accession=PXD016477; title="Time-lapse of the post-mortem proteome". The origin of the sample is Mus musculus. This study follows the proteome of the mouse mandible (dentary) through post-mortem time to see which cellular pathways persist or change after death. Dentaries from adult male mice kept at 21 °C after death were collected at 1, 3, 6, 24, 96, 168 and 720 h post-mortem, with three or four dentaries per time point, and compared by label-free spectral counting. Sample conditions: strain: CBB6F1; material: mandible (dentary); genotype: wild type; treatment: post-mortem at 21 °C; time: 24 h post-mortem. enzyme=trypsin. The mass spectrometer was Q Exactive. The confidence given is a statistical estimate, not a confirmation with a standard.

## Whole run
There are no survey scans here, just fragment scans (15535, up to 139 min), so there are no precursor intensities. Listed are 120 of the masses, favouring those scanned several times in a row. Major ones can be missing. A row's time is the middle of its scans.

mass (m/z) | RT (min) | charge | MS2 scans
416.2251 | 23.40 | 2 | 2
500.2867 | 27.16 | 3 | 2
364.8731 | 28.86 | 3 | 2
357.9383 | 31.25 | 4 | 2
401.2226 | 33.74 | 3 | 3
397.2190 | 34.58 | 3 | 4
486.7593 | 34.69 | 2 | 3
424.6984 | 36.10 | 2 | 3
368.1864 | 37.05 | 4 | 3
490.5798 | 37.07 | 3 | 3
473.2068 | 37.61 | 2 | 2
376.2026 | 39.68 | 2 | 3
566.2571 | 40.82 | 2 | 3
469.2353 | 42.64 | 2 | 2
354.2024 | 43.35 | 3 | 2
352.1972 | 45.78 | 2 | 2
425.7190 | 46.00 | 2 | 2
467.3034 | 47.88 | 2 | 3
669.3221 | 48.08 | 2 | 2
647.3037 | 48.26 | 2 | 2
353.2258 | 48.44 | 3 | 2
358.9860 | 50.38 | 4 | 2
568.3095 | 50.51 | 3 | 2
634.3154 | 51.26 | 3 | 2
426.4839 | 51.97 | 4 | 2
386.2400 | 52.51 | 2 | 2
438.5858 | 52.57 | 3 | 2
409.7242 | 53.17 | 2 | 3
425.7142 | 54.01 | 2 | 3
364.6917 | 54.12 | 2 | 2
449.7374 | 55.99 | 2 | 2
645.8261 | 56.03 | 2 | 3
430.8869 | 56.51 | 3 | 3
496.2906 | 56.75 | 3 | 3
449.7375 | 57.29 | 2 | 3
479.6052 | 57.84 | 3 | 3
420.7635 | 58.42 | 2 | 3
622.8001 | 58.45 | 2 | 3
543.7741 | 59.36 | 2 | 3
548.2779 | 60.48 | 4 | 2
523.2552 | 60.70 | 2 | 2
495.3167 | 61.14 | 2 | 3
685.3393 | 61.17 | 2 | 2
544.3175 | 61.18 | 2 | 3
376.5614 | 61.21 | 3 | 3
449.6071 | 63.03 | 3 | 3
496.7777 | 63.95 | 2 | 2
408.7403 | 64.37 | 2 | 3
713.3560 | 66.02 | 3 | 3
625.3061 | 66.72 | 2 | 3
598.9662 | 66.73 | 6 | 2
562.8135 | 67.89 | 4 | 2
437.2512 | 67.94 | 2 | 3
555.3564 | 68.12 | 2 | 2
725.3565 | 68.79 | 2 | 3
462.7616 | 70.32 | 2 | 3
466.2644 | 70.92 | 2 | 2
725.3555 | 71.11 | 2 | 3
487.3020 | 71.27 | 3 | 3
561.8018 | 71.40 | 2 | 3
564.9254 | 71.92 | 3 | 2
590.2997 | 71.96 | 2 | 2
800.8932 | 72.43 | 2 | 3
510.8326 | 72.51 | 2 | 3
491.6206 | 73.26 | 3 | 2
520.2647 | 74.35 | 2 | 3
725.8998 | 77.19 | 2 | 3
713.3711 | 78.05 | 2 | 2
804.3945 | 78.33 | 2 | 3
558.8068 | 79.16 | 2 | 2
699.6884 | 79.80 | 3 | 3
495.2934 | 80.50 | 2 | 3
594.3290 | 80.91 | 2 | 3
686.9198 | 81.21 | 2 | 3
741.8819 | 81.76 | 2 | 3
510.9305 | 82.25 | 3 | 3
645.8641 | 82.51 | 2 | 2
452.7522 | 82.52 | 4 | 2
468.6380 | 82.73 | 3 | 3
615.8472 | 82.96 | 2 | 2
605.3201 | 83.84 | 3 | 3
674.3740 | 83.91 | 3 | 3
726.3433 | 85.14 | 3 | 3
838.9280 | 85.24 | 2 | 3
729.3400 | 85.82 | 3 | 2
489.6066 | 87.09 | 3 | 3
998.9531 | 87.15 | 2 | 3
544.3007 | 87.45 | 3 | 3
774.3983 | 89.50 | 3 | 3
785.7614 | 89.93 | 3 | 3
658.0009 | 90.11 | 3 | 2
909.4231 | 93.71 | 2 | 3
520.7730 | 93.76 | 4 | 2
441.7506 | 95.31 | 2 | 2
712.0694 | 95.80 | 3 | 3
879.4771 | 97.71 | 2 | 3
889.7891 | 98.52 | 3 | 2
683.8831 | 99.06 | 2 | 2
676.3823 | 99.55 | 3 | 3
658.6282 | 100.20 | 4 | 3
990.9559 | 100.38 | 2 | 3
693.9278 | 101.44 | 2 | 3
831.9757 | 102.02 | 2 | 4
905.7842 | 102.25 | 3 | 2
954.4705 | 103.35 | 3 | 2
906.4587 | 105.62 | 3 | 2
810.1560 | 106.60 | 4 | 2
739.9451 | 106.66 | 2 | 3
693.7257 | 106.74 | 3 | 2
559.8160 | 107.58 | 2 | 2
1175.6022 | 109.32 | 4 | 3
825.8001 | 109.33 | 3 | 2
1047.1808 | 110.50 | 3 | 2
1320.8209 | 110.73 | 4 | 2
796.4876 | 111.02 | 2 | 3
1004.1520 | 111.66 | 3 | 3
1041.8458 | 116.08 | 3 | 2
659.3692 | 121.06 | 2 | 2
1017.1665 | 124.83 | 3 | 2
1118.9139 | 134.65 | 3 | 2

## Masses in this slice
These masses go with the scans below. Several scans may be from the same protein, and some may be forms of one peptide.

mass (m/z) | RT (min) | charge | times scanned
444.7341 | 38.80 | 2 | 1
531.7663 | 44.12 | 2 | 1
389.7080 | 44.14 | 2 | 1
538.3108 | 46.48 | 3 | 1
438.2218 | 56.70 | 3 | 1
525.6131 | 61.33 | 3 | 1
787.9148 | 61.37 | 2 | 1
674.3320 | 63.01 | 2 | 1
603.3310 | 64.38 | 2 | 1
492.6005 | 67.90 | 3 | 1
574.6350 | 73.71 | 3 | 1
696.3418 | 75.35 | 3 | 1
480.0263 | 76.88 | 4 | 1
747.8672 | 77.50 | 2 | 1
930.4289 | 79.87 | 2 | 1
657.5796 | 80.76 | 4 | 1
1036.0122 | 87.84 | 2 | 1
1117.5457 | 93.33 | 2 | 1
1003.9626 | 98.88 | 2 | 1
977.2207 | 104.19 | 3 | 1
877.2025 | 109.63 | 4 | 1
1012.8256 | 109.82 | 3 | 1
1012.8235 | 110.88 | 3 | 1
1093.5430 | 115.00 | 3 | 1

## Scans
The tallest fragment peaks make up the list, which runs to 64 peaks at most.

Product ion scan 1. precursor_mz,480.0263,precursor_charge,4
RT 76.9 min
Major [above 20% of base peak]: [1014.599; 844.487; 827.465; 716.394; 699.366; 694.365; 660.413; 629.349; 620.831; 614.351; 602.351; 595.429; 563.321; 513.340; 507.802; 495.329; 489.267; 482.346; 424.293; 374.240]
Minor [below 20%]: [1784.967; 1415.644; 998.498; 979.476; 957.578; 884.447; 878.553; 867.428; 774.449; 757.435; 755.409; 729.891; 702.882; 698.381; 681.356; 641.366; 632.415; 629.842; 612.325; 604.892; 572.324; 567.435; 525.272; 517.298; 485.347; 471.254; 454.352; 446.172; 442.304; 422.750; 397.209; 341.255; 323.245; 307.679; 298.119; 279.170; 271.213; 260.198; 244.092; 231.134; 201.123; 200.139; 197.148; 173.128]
Peak identities: NE internal (244.09), y_2 (260.20), b_3-H2O (323.25), b_3 (341.26), y_3 (374.24), y_7(2+) (422.75), b_4-H2O (424.29), b_4 (442.30), y_4-H2O (471.25), a_5 (485.35), y_4 (489.27), b_5-H2O (495.33), y_9(2+) (507.80), b_5 (513.34), y_10-H2O(2+) (563.32), y_10(2+) (572.32), y_5 (602.35), y_11-NH3(2+) (620.83), y_11(2+) (629.35), a_6 (632.42), b_6 (660.41), y_12-NH3(2+) (694.37), y_6-H2O (698.38), y_6-NH3 (699.37), y_12(2+) (702.88), y_6 (716.39), y_13-NH3(2+) (729.89), b_7-NH3 (757.44), b_7 (774.45), y_7-NH3 (827.47), y_7 (844.49), y_8 (957.58), y_9 (1014.60)
Assignment: KVITAFNEGLKNLDNLK
Match confidence: 99%
Other candidates: nothing close
Protein: Hemoglobin subunit beta-2 (Hbb-b2, P02089) (or a close relative)

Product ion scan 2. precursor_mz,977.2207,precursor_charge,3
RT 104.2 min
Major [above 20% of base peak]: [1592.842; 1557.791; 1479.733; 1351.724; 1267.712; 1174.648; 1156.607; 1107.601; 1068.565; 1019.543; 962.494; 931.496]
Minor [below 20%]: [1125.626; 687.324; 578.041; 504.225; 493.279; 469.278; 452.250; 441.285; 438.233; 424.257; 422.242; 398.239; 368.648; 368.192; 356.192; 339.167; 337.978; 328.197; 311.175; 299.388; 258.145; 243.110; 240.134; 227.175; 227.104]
Peak identities: b_2 (227.18), PAA internal (240.13), GNA internal (243.11), y_2-NH3 (258.15), LGNA internal (356.19), PAAQ internal (368.19), b_4 (398.24), y_3 (422.24), a_5 (441.29), b_5-NH3 (452.25), b_5 (469.28), y_4 (493.28), y_9 (931.50), y_18(2+) (962.49), y_20(2+) (1068.57), y_22(2+) (1174.65), y_14 (1479.73), y_15 (1592.84)
Assignment: LLGNAIVIVLGHHLGKDFTPAAQAAFQK
Match confidence: 90%
Other candidates: nothing close
Protein: Hemoglobin subunit beta-2 (Hbb-b2, P02089) (or a close relative)

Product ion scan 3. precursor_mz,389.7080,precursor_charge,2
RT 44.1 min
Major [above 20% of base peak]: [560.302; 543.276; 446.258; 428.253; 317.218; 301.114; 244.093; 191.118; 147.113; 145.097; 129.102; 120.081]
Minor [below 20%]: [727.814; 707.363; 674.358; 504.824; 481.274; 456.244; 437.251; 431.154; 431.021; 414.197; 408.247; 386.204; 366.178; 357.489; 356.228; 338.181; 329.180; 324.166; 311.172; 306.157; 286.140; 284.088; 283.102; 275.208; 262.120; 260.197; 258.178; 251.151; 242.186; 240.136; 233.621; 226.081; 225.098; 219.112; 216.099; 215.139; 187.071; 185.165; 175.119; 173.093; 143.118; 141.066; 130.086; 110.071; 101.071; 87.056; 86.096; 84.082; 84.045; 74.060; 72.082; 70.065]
Peak identities: E-H2O immonium (84.05), K-NH3 immonium (84.08), L/I immonium (86.10), N immonium (87.06), F immonium (120.08), y_1-H2O (129.10), y_1-NH3 (130.09), y_1 (147.11), EG internal (187.07), a_2 (191.12), NE-CO internal (216.10), b_2 (219.11), NE-H2O internal (226.08), y_2-H2O (242.19), NE internal (244.09), y_2 (260.20), FN internal (262.12), NEG-H2O internal (283.10), NEG internal (301.11), y_3 (317.22), NEGL internal (414.20), y_4-H2O (428.25), y_4 (446.26), y_5-NH3 (543.28), y_5 (560.30), y_6 (707.36)
Assignment: AFNEGLK
Match confidence: 99%
Other candidates: nothing close
Protein: Hemoglobin subunit beta-2 (Hbb-b2, P02089) (or a close relative)

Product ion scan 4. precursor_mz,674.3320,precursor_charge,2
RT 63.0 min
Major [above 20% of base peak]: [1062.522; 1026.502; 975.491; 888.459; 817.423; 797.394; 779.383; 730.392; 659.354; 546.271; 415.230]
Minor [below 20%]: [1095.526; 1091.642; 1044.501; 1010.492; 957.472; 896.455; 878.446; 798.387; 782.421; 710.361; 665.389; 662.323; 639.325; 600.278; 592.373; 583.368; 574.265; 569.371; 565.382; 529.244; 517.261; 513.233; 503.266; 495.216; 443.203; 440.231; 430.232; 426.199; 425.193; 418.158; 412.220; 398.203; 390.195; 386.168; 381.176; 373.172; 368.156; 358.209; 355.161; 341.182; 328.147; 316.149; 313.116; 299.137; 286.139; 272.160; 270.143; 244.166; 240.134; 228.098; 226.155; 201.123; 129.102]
Peak identities: y_1-H2O (129.10), LS internal (201.12), y_2-H2O (226.16), y_2 (244.17), SAI internal (272.16), b_3 (286.14), DLS internal (316.15), y_3-NH3 (341.18), b_4-H2O (355.16), y_3 (358.21), b_4 (373.17), y_4-NH3 (398.20), y_4 (415.23), b_6-H2O (513.23), y_5-NH3 (529.24), y_5 (546.27), y_6 (659.35), y_7 (730.39), y_8 (817.42), y_9 (888.46), y_10 (975.49), y_11 (1062.52)
Assignment: GDLSSASAIMGNPK
Match confidence: 99%
Other candidates: nothing close
Protein: Hemoglobin subunit beta-2 (Hbb-b2, P02089) (or a close relative)

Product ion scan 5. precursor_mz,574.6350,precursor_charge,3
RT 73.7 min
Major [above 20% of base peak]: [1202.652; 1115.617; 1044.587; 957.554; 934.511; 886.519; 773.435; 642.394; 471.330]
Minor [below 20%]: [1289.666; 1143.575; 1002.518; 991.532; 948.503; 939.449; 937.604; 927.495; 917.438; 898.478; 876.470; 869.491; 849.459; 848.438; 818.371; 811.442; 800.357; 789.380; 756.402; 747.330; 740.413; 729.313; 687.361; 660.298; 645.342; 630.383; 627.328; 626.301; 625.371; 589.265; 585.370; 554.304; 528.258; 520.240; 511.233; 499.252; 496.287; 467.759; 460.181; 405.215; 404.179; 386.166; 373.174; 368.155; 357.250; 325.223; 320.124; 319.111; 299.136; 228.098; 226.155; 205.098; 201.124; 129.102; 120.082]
Peak identities: F immonium (120.08), y_1-H2O (129.10), LS internal (201.12), b_2 (205.10), PK internal (226.16), b_3 (320.12), PKV internal (325.22), y_3-NH3 (357.25), GDLS internal (373.17), y_4 (471.33), b_5 (520.24), y_5 (585.37), b_6-H2O (589.27), y_6-NH3 (625.37), y_6 (642.39), y_13(2+) (645.34), b_7-H2O (660.30), b_8-H2O (747.33), y_7-NH3 (756.40), y_7 (773.44), b_9-H2O (818.37), y_8-NH3 (869.49), y_8 (886.52), y_9 (957.55), y_10 (1044.59), y_11 (1115.62), y_12 (1202.65)
Assignment: FGDLSSASAIMGNPKVK
Match confidence: 99%
Other candidates: nothing close
Protein: Hemoglobin subunit beta-2 (Hbb-b2, P02089) (or a close relative)

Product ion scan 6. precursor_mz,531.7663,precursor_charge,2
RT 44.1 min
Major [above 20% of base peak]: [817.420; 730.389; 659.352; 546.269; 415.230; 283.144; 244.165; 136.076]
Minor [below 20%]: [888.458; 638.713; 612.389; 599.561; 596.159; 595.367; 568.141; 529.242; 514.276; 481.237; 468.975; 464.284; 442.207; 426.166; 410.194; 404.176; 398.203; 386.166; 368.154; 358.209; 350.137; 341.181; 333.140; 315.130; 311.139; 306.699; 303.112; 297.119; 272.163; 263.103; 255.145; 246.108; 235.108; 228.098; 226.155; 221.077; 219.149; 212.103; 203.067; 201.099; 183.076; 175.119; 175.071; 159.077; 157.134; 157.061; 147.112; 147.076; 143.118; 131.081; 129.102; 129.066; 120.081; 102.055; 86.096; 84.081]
Relative to scan 4, this peptide measures about 285.13 Da lighter. Recurring here: scan 4's y_2, y_3, y_4, y_5, y_6, y_7, y_8 and y_9.
Peak identities: K-NH3 immonium (84.08), L/I immonium (86.10), y_1-H2O (129.10), SA-CO internal (131.08), a_2 (147.08), y_1 (147.11), b_2-H2O (157.06), SA internal (159.08), b_2 (175.07), NP internal (212.10), y_2-H2O (226.16), b_3-H2O (228.10), y_2 (244.17), b_3 (246.11), MGN internal (303.11), b_4-H2O (315.13), b_4 (333.14), y_3-NH3 (341.18), y_3 (358.21), b_5-H2O (386.17), y_4-NH3 (398.20), b_5 (404.18), y_4 (415.23), y_5-NH3 (529.24), y_5 (546.27), y_6 (659.35), y_7 (730.39), y_8 (817.42), y_9 (888.46)
Assignment: SSASAIMGNPK
Match confidence: 99%
Other candidates: nothing close
Protein: Hemoglobin subunit beta-2 (Hbb-b2, P02089) (or a close relative)

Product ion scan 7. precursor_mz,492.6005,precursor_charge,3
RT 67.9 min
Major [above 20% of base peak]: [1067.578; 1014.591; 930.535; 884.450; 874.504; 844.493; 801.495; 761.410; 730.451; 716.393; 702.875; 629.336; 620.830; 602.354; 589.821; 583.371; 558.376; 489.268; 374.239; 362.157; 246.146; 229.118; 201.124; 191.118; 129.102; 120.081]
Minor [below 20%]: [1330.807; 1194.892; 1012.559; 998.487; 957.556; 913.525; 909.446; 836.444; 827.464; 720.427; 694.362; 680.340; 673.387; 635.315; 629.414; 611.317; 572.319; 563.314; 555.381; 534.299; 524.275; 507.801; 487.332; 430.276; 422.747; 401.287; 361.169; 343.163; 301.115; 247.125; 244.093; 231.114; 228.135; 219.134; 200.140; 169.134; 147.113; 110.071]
Compared with scan 1, this peptide measures about 441.30 Da lighter. Shared peaks include scan 1's y_6, y_7, y_7(2+), y_9, y_9(2+), y_10(2+), y_11(2+) and y_12(2+).
Peak identities: F immonium (120.08), y_1-H2O (129.10), y_1 (147.11), a_2 (191.12), NEG internal (301.12), NLD internal (343.16), y_3 (374.24), y_7(2+) (422.75), y_4 (489.27), y_9(2+) (507.80), y_10-H2O(2+) (563.31), y_10(2+) (572.32), y_5 (602.35), y_11-NH3(2+) (620.83), y_11(2+) (629.34), y_12-NH3(2+) (694.36), y_12(2+) (702.88), y_6 (716.39), y_7-NH3 (827.46), y_7 (844.49), y_9 (1014.59)
Assignment: AFNEGLKNLDNLK
Match confidence: 99%
Other candidates: nothing close
Protein: Hemoglobin subunit beta-2 (Hbb-b2, P02089) (or a close relative)

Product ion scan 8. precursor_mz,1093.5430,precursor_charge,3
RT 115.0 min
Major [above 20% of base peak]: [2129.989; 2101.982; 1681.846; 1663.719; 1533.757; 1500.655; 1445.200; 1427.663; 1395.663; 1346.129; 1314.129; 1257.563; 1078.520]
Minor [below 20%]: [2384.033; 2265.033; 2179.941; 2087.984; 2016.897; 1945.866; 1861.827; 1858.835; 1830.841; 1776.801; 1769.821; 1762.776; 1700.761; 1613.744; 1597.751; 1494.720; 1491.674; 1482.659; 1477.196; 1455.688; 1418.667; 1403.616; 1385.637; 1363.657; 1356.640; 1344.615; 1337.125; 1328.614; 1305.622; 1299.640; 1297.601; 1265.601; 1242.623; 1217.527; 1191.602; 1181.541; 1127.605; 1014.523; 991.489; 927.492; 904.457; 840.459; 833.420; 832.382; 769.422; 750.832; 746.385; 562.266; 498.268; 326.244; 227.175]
Peak identities: b_2 (227.18), b_3 (326.24), y_5-CH4SO (498.27), y_5 (562.27), y_7 (746.39), y_8-CH4SO (769.42), y_8 (833.42), y_9-CH4SO (840.46), y_9 (904.46), y_10-CH4SO (927.49), y_10 (991.49), y_11-CH4SO (1014.52), y_11 (1078.52), y_12-CH4SO (1127.61), y_12 (1191.60), y_23-CH4SO(2+) (1265.60), y_23(2+) (1297.60), y_24-CH4SO(2+) (1314.13), y_24-H2O(2+) (1337.13), y_24(2+) (1346.13), y_14 (1363.66), y_25-CH4SO(2+) (1395.66), y_25-H2O(2+) (1418.67), y_25(2+) (1427.66), y_26-CH4SO(2+) (1445.20), y_26(2+) (1477.20), y_16-CH4SO (1533.76), y_16 (1597.75)
Assignment: LLVVYPWTQRYFDSFGDLSSASAIM[+15.9949]GNPK
Match confidence: 99%
Other candidates: nothing close
Protein: Hemoglobin subunit beta-2 (Hbb-b2, P02089) (or a close relative)

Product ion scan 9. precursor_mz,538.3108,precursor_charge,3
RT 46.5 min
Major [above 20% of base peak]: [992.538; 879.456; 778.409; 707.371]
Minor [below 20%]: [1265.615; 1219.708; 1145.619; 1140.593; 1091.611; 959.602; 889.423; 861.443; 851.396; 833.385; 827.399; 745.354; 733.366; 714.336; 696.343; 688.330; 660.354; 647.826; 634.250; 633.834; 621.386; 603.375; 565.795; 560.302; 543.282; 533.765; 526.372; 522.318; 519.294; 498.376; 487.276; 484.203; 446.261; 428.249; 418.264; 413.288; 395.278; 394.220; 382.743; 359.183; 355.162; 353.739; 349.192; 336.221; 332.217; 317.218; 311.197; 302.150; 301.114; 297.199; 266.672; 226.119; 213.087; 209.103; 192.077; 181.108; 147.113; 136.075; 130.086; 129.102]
Compared with scan 3, the neutral mass is about 834.51 Da heavier. The peaks in common include scan 3's y_1, y_3, y_4, y_5 and y_6.
Peak identities: y_1-H2O (129.10), y_1-NH3 (130.09), y_1 (147.11), a_2 (181.11), b_2 (209.10), NEG internal (301.11), b_6(2+) (311.20), y_3 (317.22), b_4 (394.22), GKKV internal (413.29), b_8(2+) (418.26), y_4-H2O (428.25), y_4 (446.26), b_5 (522.32), y_5-NH3 (543.28), y_5 (560.30), b_6-H2O (603.38), b_6 (621.39), y_6 (707.37), y_7 (778.41), y_8-H2O (861.44), y_8 (879.46), y_9 (992.54), y_10 (1091.61), y_11 (1219.71)
Assignment: AHGKKVITAFNEGLK
Match confidence: 99%
Other candidates: nothing close
Protein: Hemoglobin subunit beta-2 (Hbb-b2, P02089) (or a close relative)

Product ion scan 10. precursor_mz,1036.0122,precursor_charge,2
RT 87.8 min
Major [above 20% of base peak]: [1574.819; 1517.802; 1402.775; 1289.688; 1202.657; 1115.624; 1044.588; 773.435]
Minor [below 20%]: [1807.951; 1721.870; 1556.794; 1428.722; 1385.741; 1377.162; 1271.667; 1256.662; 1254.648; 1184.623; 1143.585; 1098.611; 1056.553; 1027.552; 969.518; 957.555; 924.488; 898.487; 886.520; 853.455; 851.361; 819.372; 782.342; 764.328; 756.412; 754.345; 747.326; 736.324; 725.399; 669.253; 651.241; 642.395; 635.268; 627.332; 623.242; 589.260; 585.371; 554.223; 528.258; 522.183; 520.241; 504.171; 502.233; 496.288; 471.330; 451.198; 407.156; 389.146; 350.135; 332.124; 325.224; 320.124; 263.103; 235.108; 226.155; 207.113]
Compared with scan 5, the neutral mass is about 349.13 Da heavier. Shared peaks include that scan's y_5, y_6, y_7, y_8, y_9, y_10, y_11 and y_12. Shifted by that mass: that scan's b_2 to 554.22 (b_5 here), b_3 to 669.25 (b_6 here).
Peak identities: PK internal (226.16), a_2 (235.11), b_2 (263.10), FGD internal (320.12), PKV internal (325.22), b_3-H2O (332.12), b_3 (350.14), DSFG internal (407.16), y_4 (471.33), b_5 (554.22), y_5 (585.37), y_6 (642.40), b_6-H2O (651.24), b_6 (669.25), a_7 (754.35), y_7-NH3 (756.41), b_7-H2O (764.33), y_7 (773.44), b_7 (782.34), b_8-H2O (851.36), y_8 (886.52), y_9 (957.56), y_10-NH3 (1027.55), y_10 (1044.59), y_11 (1115.62), y_12 (1202.66), y_13 (1289.69), y_14-NH3 (1385.74), y_14 (1402.78), y_15 (1517.80), y_16 (1574.82)
Assignment: FDSFGDLSSASAIMGNPKVK
Match confidence: 99%
Other candidates: nothing close
Protein: Hemoglobin subunit beta-2 (Hbb-b2, P02089) (or a close relative)

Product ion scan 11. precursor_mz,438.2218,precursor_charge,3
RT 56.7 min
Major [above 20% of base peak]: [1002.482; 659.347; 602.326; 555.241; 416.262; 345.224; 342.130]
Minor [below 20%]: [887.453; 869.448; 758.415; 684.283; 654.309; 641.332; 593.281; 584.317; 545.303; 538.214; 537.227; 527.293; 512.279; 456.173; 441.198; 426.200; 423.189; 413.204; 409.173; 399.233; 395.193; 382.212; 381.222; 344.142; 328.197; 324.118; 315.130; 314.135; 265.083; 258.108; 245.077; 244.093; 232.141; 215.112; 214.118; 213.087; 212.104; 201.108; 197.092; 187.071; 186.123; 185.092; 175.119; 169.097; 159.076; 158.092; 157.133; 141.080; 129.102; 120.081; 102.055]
Peak identities: E immonium (102.06), y_1-NH3 (158.09), GE-CO internal (159.08), y_1 (175.12), PD-CO internal (185.09), a_2 (186.12), GE internal (187.07), b_2-NH3 (197.09), NP internal (212.10), PD internal (213.09), b_2 (214.12), y_2-NH3 (215.11), y_2 (232.14), GGE internal (244.09), DE internal (245.08), GEA internal (258.11), GGEA internal (315.13), PDE-H2O internal (324.12), y_3-NH3 (328.20), PDE internal (342.13), DEV internal (344.14), y_3 (345.22), y_4-NH3 (399.23), b_4-NH3 (409.17), y_4 (416.26), b_4 (426.20), PDEV internal (441.20), NPDE internal (456.17), y_5-H2O (527.29), b_5-H2O (537.23), b_5-NH3 (538.21), y_5 (545.30), b_5 (555.24), y_6-H2O (584.32), y_6 (602.33), y_7-H2O (641.33), b_6 (654.31), y_7 (659.35), y_8 (758.42), y_9-H2O (869.45), y_9 (887.45), y_10 (1002.48)
Assignment: VNPDEVGGEALGR
Match confidence: 99%
Other candidates: nothing close
Protein: Hemoglobin subunit beta-2 (Hbb-b2, P02089) (or a close relative)

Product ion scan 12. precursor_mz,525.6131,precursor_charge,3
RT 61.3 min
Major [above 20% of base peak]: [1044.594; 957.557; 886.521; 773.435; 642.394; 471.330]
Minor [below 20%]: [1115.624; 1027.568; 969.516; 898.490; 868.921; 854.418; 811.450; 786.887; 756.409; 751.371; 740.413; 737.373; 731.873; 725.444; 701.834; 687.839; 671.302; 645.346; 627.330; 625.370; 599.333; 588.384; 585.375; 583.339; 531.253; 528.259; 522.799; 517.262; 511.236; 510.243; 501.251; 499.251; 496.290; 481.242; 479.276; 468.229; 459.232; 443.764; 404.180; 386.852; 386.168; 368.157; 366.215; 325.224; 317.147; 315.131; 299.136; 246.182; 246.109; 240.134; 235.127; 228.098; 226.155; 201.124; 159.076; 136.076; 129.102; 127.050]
Compared with scan 5, the neutral mass is about 147.07 Da lighter. Recurring here: that scan's y_5, y_6, y_7, y_8, y_9, y_10, y_11 and y_13(2+).
Peak identities: y_1-H2O (129.10), SA internal (159.08), LS internal (201.12), PK internal (226.16), SSA-H2O internal (228.10), SSA internal (246.11), y_2 (246.18), SASA internal (317.15), PKV internal (325.22), y_8(2+) (443.76), y_4 (471.33), y_10(2+) (522.80), y_5 (585.38), y_6-NH3 (625.37), y_6 (642.39), y_13(2+) (645.35), b_8-H2O (671.30), y_7-NH3 (756.41), y_7 (773.44), y_8 (886.52), y_9 (957.56), y_10-NH3 (1027.57), y_10 (1044.59), y_11 (1115.62)
Assignment: GDLSSASAIMGNPKVK
Match confidence: 99%
Other candidates: nothing close
Protein: Hemoglobin subunit beta-2 (Hbb-b2, P02089) (or a close relative)

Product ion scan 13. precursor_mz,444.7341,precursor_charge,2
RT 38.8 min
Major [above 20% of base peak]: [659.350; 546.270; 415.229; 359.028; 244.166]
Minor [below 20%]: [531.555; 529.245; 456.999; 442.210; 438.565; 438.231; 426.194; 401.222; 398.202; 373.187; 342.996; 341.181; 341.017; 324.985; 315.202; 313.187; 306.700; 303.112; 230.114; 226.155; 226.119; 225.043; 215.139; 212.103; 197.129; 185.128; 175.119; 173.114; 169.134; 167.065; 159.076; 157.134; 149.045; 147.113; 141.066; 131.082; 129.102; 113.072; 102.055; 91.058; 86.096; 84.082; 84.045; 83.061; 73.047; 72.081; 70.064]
Relative to scan 6, the neutral mass is about 174.06 Da lighter. The peaks in common include scan 6's y_1, y_2, y_4, y_5 and y_6. Shifted by that mass: that scan's b_4 to 159.08 (b_2 here), b_5 to 230.11 (b_3 here).
Peak identities: P immonium (70.06), K-NH3 immonium (84.08), L/I immonium (86.10), y_1-H2O (129.10), a_2 (131.08), b_2-H2O (141.07), y_1 (147.11), AI-CO internal (157.13), b_2 (159.08), AI internal (185.13), b_3-H2O (212.10), y_2-H2O (226.16), b_3 (230.11), y_2 (244.17), MGN internal (303.11), y_3-NH3 (341.18), y_4-NH3 (398.20), y_4 (415.23), y_5-NH3 (529.25), y_5 (546.27), y_6 (659.35)
Assignment: ASAIMGNPK
Match confidence: 99%
Other candidates: nothing close
Protein: Hemoglobin subunit beta-2 (Hbb-b2, P02089) (or a close relative)

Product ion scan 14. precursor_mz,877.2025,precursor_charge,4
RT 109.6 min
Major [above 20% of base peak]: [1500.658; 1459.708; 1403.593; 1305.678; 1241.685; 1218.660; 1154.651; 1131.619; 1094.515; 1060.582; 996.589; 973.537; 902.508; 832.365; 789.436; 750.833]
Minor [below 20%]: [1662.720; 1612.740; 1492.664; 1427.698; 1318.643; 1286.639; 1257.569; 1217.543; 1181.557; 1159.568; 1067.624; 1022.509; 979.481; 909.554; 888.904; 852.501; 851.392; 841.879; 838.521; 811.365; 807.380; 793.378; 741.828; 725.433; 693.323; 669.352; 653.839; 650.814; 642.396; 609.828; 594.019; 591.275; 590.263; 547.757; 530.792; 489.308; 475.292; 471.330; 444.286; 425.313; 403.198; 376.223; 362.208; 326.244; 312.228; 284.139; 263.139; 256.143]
Compared with scan 8, the neutral mass is about 227.17 Da heavier. The peaks in common include scan 8's b_3. Moved by the same mass: that scan's y_5 to 789.44 (y_7 here), y_7 to 973.54 (y_9 here), y_8 to 1060.58 (y_10 here), y_9 to 1131.62 (y_11 here), y_10 to 1218.66 (y_12 here).
Peak identities: LVV internal (312.23), b_3 (326.24), VVY internal (362.21), b_4 (425.31), y_4 (471.33), LVVY internal (475.29), y_10(2+) (530.79), y_12(2+) (609.83), y_6 (642.40), y_7-CH4SO (725.43), y_7 (789.44), y_8 (902.51), y_9-CH4SO (909.55), y_9 (973.54), y_10-CH4SO (996.59), y_10 (1060.58), y_11-CH4SO (1067.62), y_11 (1131.62), y_12-CH4SO (1154.65), y_12 (1218.66), y_13-CH4SO (1241.69), y_13 (1305.68), y_26(2+) (1459.71)
Assignment: LLVVYPWTQRYFDSFGDLSSASAIM[+15.9949]GNPKVK
Match confidence: 90%
Other candidates: nothing close
Protein: Hemoglobin subunit beta-2 (Hbb-b2, P02089) (or a close relative)

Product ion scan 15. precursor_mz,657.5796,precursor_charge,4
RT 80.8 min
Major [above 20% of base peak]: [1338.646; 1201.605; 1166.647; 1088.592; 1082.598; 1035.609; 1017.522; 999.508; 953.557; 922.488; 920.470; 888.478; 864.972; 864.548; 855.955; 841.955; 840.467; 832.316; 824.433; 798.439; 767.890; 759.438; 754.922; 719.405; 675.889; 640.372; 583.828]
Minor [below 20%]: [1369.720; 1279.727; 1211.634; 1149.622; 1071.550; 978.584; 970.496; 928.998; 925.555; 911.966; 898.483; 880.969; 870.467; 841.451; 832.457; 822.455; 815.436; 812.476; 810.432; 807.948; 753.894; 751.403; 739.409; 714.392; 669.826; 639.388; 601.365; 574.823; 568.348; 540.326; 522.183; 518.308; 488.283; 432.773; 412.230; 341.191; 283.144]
Peak identities: a_2 (283.14), y_3 (341.19), y_4 (412.23), y_8(2+) (432.77), y_10(2+) (518.31), y_5 (540.33), y_11(2+) (583.83), y_6 (639.39), y_12(2+) (640.37), y_13(2+) (675.89), y_14(2+) (719.41), y_15(2+) (754.92), y_16(2+) (798.44), b_7 (832.32), y_17(2+) (841.96), y_8 (864.55), y_9 (978.58), y_10 (1035.61), y_11-NH3 (1149.62), y_11 (1166.65), y_12 (1279.73)
Assignment: YFDSFGDLSSASAIMGNPKVKAHGK
Match confidence: 99%
Other candidates: nothing close
Protein: Hemoglobin subunit beta-2 (Hbb-b2, P02089) (or a close relative)
Probable co-eluting peptide: LQNIRNTIEETGILAER, 3+, precursor 657.36. Ions: y_4 (488.28), y_5 (601.37), y_7 (759.44), b_7 (840.47), y_8 (888.48), b_8 (953.56), y_9 (1017.52), b_9 (1082.60), b_10 (1211.63)

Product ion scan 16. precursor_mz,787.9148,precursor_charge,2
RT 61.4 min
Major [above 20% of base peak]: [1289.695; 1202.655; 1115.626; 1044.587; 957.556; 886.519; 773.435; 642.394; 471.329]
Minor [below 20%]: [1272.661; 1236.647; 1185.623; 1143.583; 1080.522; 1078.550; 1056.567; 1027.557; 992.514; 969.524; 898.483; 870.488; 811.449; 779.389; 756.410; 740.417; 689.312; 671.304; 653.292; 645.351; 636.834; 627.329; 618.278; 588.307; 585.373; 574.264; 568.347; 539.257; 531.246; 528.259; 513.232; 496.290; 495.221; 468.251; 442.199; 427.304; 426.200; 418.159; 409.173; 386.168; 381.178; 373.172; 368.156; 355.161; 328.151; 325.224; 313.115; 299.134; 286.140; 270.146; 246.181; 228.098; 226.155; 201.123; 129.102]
The same neutral mass as scan 12, in a different charge state and at about the same time. Shared peaks include scan 12's y_5, y_6, y_7, y_8, y_9, y_10, y_11 and y_13(2+).
Peak identities: y_1-H2O (129.10), LS internal (201.12), PK internal (226.16), y_2 (246.18), b_3 (286.14), PKV internal (325.22), b_4-H2O (355.16), b_4 (373.17), y_4 (471.33), b_6-H2O (513.23), b_6 (531.25), y_5-NH3 (568.35), y_5 (585.37), b_7 (618.28), y_13-NH3(2+) (636.83), y_6 (642.39), y_13(2+) (645.35), b_8-H2O (671.30), b_8 (689.31), y_7-NH3 (756.41), y_7 (773.44), y_8 (886.52), y_9 (957.56), y_10-NH3 (1027.56), y_10 (1044.59), y_11 (1115.63), y_12-NH3 (1185.62), y_12 (1202.66), y_13-NH3 (1272.66), y_13 (1289.70)
Assignment: GDLSSASAIMGNPKVK
Match confidence: 99%
Other candidates: nothing close
Protein: Hemoglobin subunit beta-2 (Hbb-b2, P02089) (or a close relative)

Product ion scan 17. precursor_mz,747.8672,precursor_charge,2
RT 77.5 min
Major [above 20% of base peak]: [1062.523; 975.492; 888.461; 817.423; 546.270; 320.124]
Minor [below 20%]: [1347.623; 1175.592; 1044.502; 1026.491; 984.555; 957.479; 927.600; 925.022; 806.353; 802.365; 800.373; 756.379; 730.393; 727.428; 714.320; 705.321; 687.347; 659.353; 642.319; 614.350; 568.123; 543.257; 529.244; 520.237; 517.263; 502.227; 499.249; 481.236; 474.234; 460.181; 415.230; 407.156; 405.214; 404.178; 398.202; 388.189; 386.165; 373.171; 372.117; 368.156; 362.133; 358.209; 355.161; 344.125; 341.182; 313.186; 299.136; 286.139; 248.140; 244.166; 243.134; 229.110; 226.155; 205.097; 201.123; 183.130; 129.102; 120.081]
Relative to scan 4, this peptide measures about 147.07 Da heavier. Shared peaks include that scan's y_4, y_5, y_6, y_7, y_8, y_9, y_10 and y_11. Shifted by that mass: scan 4's b_4 to 520.24 (b_5 here).
Peak identities: F immonium (120.08), y_1-H2O (129.10), LS internal (201.12), b_2 (205.10), y_2-H2O (226.16), y_2 (244.17), GDL internal (286.14), b_3 (320.12), y_3-NH3 (341.18), y_3 (358.21), GDLS internal (373.17), y_4-NH3 (398.20), y_4 (415.23), b_5-H2O (502.23), b_5 (520.24), y_5-NH3 (529.24), y_5 (546.27), y_6 (659.35), y_7 (730.39), y_8 (817.42), y_9 (888.46), y_10-H2O (957.48), y_10 (975.49), y_11 (1062.52)
Assignment: FGDLSSASAIMGNPK
Match confidence: 99%
Other candidates: nothing close
Protein: Hemoglobin subunit beta-2 (Hbb-b2, P02089) (or a close relative)

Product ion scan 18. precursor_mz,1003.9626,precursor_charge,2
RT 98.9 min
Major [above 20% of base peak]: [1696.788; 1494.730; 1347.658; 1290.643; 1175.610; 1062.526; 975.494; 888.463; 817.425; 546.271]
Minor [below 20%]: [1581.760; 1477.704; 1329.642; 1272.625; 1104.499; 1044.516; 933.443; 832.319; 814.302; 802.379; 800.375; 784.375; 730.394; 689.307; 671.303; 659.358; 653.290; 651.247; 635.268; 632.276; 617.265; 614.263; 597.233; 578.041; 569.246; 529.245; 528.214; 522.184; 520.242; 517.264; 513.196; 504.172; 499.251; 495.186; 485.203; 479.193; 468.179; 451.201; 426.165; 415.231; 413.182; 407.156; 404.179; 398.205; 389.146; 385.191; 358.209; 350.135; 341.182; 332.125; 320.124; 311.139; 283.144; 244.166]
Against scan 17, the neutral mass is about 512.19 Da heavier. Shared peaks include that scan's y_4, y_5, y_6, y_7, y_8, y_9, y_10 and y_11. Moved by the same mass: scan 17's b_3 to 832.32 (b_7 here).
Peak identities: y_2 (244.17), a_2 (283.14), b_2 (311.14), FGD internal (320.12), FDS-H2O internal (332.13), y_3-NH3 (341.18), FDS internal (350.14), y_3 (358.21), y_4-NH3 (398.21), DSFG internal (407.16), y_4 (415.23), b_3 (426.17), a_4 (485.20), b_4-H2O (495.19), b_4 (513.20), y_5-NH3 (529.25), y_5 (546.27), y_6 (659.36), y_7 (730.39), b_7-H2O (814.30), y_8 (817.43), b_7 (832.32), y_9 (888.46), y_10 (975.49), y_11-H2O (1044.52), y_11 (1062.53), y_12 (1175.61), y_13-H2O (1272.63), y_13 (1290.64), y_14-H2O (1329.64), y_14 (1347.66), y_15-NH3 (1477.70), y_15 (1494.73), y_16 (1581.76), y_17 (1696.79)
Assignment: YFDSFGDLSSASAIMGNPK
Match confidence: 99%
Other candidates: nothing close
Protein: Hemoglobin subunit beta-2 (Hbb-b2, P02089) (or a close relative)

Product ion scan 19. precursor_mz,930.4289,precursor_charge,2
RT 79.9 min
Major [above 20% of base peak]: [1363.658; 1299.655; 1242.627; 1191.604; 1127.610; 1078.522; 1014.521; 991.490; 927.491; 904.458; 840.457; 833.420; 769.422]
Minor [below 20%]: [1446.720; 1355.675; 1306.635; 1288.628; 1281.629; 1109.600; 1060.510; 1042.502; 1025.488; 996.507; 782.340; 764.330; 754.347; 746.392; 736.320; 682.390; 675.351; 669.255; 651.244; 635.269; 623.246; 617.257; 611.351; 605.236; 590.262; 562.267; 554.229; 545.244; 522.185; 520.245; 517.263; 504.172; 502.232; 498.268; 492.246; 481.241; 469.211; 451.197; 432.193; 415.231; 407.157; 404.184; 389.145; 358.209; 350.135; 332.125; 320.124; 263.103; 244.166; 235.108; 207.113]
Against scan 8, this peptide measures about 1418.76 Da lighter. Shared peaks include scan 8's y_5, y_7, y_8, y_9, y_10, y_11, y_12 and y_14.
Peak identities: a_2 (235.11), y_2 (244.17), b_2 (263.10), FGD internal (320.12), b_3-H2O (332.13), b_3 (350.14), y_3 (358.21), DSFG internal (407.16), y_4 (415.23), IM[+15.9949]GN internal (432.19), y_5-CH4SO (498.27), y_5-NH3 (545.24), b_5 (554.23), y_5 (562.27), y_6-CH4SO (611.35), b_6-H2O (651.24), b_6 (669.26), y_6 (675.35), y_7-CH4SO (682.39), y_7 (746.39), a_7 (754.35), b_7-H2O (764.33), y_8-CH4SO (769.42), b_7 (782.34), y_8 (833.42), y_9-CH4SO (840.46), y_9 (904.46), y_10-CH4SO (927.49), y_10 (991.49), y_11-CH4SO (1014.52), y_11-H2O (1060.51), y_11 (1078.52), y_12-CH4SO (1127.61), y_12 (1191.60), y_13-CH4SO (1242.63), y_13-H2O (1288.63), y_14-CH4SO (1299.66), y_13 (1306.64), y_14 (1363.66), y_15-CH4SO (1446.72)
Assignment: FDSFGDLSSASAIM[+15.9949]GNPK
Match confidence: 99%
Other candidates: nothing close
Protein: Hemoglobin subunit beta-2 (Hbb-b2, P02089) (or a close relative)

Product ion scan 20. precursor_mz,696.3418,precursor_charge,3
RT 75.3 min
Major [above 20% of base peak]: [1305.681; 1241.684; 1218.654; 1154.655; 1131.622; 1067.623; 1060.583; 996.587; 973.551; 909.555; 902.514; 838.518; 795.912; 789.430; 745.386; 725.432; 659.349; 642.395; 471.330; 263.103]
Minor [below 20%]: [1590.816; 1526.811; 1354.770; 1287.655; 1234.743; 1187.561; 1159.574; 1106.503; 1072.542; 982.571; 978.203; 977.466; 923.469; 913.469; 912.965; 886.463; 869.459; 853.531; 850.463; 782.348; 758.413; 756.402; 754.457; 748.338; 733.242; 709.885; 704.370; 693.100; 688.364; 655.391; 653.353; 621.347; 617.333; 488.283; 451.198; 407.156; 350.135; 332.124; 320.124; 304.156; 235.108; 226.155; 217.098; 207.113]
Against scan 10, this peptide measures about 15.99 Da heavier. Recurring here: that scan's b_2, b_3, y_4 and y_6. Moved by the same mass: that scan's y_7 to 789.43, y_8 to 902.51, y_9 to 973.55, y_10 to 1060.58, y_11 to 1131.62.
Peak identities: PK internal (226.16), a_2 (235.11), b_2 (263.10), FGD internal (320.12), b_3-H2O (332.12), b_3 (350.14), DSFG internal (407.16), y_4 (471.33), y_13-CH4SO(2+) (621.35), y_6 (642.40), y_13(2+) (653.35), y_14(2+) (709.89), y_7-CH4SO (725.43), y_7 (789.43), y_16(2+) (795.91), y_8-CH4SO (838.52), y_8 (902.51), y_9-CH4SO (909.56), y_18(2+) (912.97), y_18(2+) M+1 (913.47), y_9 (973.55), y_10-CH4SO (996.59), y_10 (1060.58), y_11-CH4SO (1067.62), y_11 (1131.62), y_12-CH4SO (1154.66), y_12 (1218.65), y_13-CH4SO (1241.68), y_13 (1305.68), y_14-CH4SO (1354.77), y_16-CH4SO (1526.81), y_16 (1590.82)
Assignment: FDSFGDLSSASAIM[+15.9949]GNPKVK
Match confidence: 99%
Other candidates: nothing close
Protein: Hemoglobin subunit beta-2 (Hbb-b2, P02089) (or a close relative)

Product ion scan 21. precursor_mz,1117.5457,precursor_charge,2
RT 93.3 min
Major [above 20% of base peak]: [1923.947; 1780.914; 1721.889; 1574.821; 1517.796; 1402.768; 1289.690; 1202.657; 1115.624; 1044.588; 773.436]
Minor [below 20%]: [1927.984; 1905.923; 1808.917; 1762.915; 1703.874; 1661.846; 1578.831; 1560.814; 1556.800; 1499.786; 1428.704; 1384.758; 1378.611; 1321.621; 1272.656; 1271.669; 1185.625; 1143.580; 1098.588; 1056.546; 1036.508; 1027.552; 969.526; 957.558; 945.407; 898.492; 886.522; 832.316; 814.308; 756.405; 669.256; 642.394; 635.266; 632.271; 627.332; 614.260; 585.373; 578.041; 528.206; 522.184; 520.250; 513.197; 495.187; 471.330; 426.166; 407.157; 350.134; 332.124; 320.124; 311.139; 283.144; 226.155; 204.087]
Relative to scan 10, the neutral mass is about 163.07 Da heavier. Shared peaks include scan 10's y_9, y_10, y_11, y_12, y_13, y_14, y_15 and y_16. Moved by the same mass: scan 10's b_2 to 426.17 (b_3 here), b_3 to 513.20 (b_4 here), b_6 to 832.32 (b_7 here), b_7 to 945.41 (b_8 here).
Peak identities: PK internal (226.16), a_2 (283.14), b_2 (311.14), FGD internal (320.12), FDS-H2O internal (332.12), FDS internal (350.13), DSFG internal (407.16), b_3 (426.17), y_4 (471.33), b_4-H2O (495.19), b_4 (513.20), y_5 (585.37), y_6 (642.39), y_7-NH3 (756.41), y_7 (773.44), b_7-H2O (814.31), b_7 (832.32), y_8 (886.52), b_8 (945.41), y_9 (957.56), y_10 (1044.59), y_11 (1115.62), y_12-NH3 (1185.63), y_12 (1202.66), y_13-H2O (1271.67), y_13-NH3 (1272.66), y_13 (1289.69), y_14-H2O (1384.76), y_14 (1402.77), y_15-H2O (1499.79), y_15 (1517.80), y_16-H2O (1556.80), y_16 (1574.82), y_17-H2O (1703.87), y_17 (1721.89), y_18 (1808.92), y_19-H2O (1905.92), y_19 (1923.95)
Assignment: YFDSFGDLSSASAIMGNPKVK
Match confidence: 99%
Other candidates: nothing close
Protein: Hemoglobin subunit beta-2 (Hbb-b2, P02089) (or a close relative)

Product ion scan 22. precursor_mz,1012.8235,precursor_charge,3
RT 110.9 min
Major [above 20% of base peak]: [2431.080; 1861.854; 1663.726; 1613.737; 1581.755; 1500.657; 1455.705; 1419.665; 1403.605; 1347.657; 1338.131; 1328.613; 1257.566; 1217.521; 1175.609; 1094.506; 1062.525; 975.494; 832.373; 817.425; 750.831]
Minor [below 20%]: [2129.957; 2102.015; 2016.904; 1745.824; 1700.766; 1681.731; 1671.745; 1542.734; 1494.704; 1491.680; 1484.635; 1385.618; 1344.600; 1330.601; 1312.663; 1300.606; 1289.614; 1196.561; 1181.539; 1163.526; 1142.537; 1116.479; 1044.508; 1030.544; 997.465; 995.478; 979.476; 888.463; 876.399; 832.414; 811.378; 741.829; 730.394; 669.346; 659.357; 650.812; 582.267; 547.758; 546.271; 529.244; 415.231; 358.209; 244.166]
Compared with scan 18, the neutral mass is about 1029.54 Da heavier. Shared peaks include scan 18's y_7, y_8, y_9, y_10, y_11, y_12, y_14 and y_16. Moved by the same mass: that scan's b_3 to 1455.71 (b_11 here), b_4 to 1542.73 (b_12 here), b_7 to 1861.85 (b_15 here).
Peak identities: y_2 (244.17), y_3 (358.21), y_4 (415.23), y_5-NH3 (529.24), y_5 (546.27), RYFD internal (582.27), y_6 (659.36), PWTQR internal (669.35), y_7 (730.39), y_8 (817.43), PWTQRY internal (832.41), y_9 (888.46), y_10 (975.49), b_8 (1030.54), y_11-H2O (1044.51), y_11 (1062.53), y_12 (1175.61), y_22(2+) (1196.56), y_23(2+) (1289.61), y_24(2+) (1338.13), y_14 (1347.66), y_25(2+) (1419.67), b_11 (1455.71), b_12 (1542.73), y_16 (1581.76), b_15 (1861.85)
Assignment: VVYPWTQRYFDSFGDLSSASAIMGNPK
Match confidence: 99%
Other candidates: nothing close
Protein: Hemoglobin subunit beta-2 (Hbb-b2, P02089) (or a close relative)

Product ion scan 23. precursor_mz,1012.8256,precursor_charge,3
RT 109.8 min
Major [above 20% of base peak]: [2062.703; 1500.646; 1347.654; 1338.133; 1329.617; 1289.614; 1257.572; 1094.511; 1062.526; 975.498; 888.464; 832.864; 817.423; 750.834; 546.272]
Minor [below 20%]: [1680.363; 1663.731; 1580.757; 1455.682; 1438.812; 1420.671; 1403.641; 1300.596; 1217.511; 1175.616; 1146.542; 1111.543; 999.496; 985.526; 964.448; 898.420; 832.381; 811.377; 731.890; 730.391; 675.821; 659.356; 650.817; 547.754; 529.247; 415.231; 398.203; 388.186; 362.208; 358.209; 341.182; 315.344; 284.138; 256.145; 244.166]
The same precursor as scan 22. Recurring here: that scan's y_8, y_9, y_10, y_11, y_12, y_14, y_23(2+) and y_24(2+).
Peak identities: y_2 (244.17), PW-CO internal (256.15), PW internal (284.14), y_3-NH3 (341.18), y_3 (358.21), b_3 (362.21), y_4-NH3 (398.20), y_4 (415.23), y_5-NH3 (529.25), y_5 (546.27), y_6 (659.36), y_7 (730.39), y_8 (817.42), y_9 (888.46), y_10 (975.50), y_11 (1062.53), y_12 (1175.62), y_23(2+) (1289.61), y_24-NH3(2+) (1329.62), y_24(2+) (1338.13), y_14 (1347.65)
Assignment: VVYPWTQRYFDSFGDLSSASAIMGNPK
Match confidence: 99%
Other candidates: nothing close
Protein: Hemoglobin subunit beta-2 (Hbb-b2, P02089) (or a close relative)

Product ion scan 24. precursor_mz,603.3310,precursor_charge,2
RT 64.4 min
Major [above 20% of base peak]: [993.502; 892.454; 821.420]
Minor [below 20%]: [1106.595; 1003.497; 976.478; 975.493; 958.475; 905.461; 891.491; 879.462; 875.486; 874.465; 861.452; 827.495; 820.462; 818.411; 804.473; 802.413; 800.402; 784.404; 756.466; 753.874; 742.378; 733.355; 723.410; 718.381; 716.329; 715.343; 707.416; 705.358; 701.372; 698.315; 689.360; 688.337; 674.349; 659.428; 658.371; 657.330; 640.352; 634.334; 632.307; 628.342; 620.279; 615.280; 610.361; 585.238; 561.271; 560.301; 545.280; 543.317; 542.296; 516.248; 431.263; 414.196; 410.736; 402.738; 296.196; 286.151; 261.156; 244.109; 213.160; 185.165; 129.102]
Peak identities: a_2 (185.17), b_2 (213.16), y_2 (261.16), b_3-H2O (296.20), y_4 (431.26), y_5-H2O (542.30), y_10-NH3(2+) (545.28), y_5 (560.30), b_6-H2O (628.34), y_6 (674.35), y_7 (821.42), y_8 (892.45), y_9-H2O (975.49), y_9-NH3 (976.48), y_9 (993.50), y_10 (1106.60)
Assignment: VITAFNEGLKN
Match confidence: 99%
Other candidates: nothing close
Protein: Hemoglobin subunit beta-2 (Hbb-b2, P02089) (or a close relative)

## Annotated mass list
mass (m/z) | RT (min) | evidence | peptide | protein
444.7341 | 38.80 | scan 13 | ASAIMGNPK | Hbb-b2 (or a close relative)
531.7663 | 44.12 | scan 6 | SSASAIMGNPK | Hbb-b2 (or a close relative)
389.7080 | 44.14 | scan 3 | AFNEGLK | Hbb-b2 (or a close relative)
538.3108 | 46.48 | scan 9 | AHGKKVITAFNEGLK | Hbb-b2 (or a close relative)
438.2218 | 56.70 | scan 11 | VNPDEVGGEALGR | Hbb-b2 (or a close relative)
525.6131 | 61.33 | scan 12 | GDLSSASAIMGNPKVK | Hbb-b2 (or a close relative)
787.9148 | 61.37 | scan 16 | GDLSSASAIMGNPKVK | Hbb-b2 (or a close relative)
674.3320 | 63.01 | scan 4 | GDLSSASAIMGNPK | Hbb-b2 (or a close relative)
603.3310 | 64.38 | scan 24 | VITAFNEGLKN | Hbb-b2 (or a close relative)
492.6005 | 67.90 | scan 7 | AFNEGLKNLDNLK | Hbb-b2 (or a close relative)
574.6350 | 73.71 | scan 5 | FGDLSSASAIMGNPKVK | Hbb-b2 (or a close relative)
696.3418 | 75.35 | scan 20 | FDSFGDLSSASAIM[+15.9949]GNPKVK | Hbb-b2 (or a close relative)
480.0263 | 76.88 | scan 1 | KVITAFNEGLKNLDNLK | Hbb-b2 (or a close relative)
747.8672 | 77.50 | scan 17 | FGDLSSASAIMGNPK | Hbb-b2 (or a close relative)
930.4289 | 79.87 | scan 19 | FDSFGDLSSASAIM[+15.9949]GNPK | Hbb-b2 (or a close relative)
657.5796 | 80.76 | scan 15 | YFDSFGDLSSASAIMGNPKVKAHGK | Hbb-b2 (or a close relative)
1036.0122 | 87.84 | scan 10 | FDSFGDLSSASAIMGNPKVK | Hbb-b2 (or a close relative)
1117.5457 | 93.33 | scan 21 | YFDSFGDLSSASAIMGNPKVK | Hbb-b2 (or a close relative)
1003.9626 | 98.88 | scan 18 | YFDSFGDLSSASAIMGNPK | Hbb-b2 (or a close relative)
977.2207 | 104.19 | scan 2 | LLGNAIVIVLGHHLGKDFTPAAQAAFQK | Hbb-b2 (or a close relative)
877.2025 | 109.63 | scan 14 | LLVVYPWTQRYFDSFGDLSSASAIM[+15.9949]GNPKVK | Hbb-b2 (or a close relative)
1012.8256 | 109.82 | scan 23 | VVYPWTQRYFDSFGDLSSASAIMGNPK | Hbb-b2 (or a close relative)
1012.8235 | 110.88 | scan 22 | VVYPWTQRYFDSFGDLSSASAIMGNPK | Hbb-b2 (or a close relative)
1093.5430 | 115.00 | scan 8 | LLVVYPWTQRYFDSFGDLSSASAIM[+15.9949]GNPK | Hbb-b2 (or a close relative)

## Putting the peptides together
- Scans 1, 2, 3, 4, 5, 6, 7, 8, 9, 10, 11, 12, 13, 14, 15, 16, 17, 18, 19, 20, 21, 22, 23 and 24: 21 peptides of Hemoglobin subunit beta-2 (Hbb-b2, P02089). These scans cover residues 19-83 and 106-133 of its 147 residues.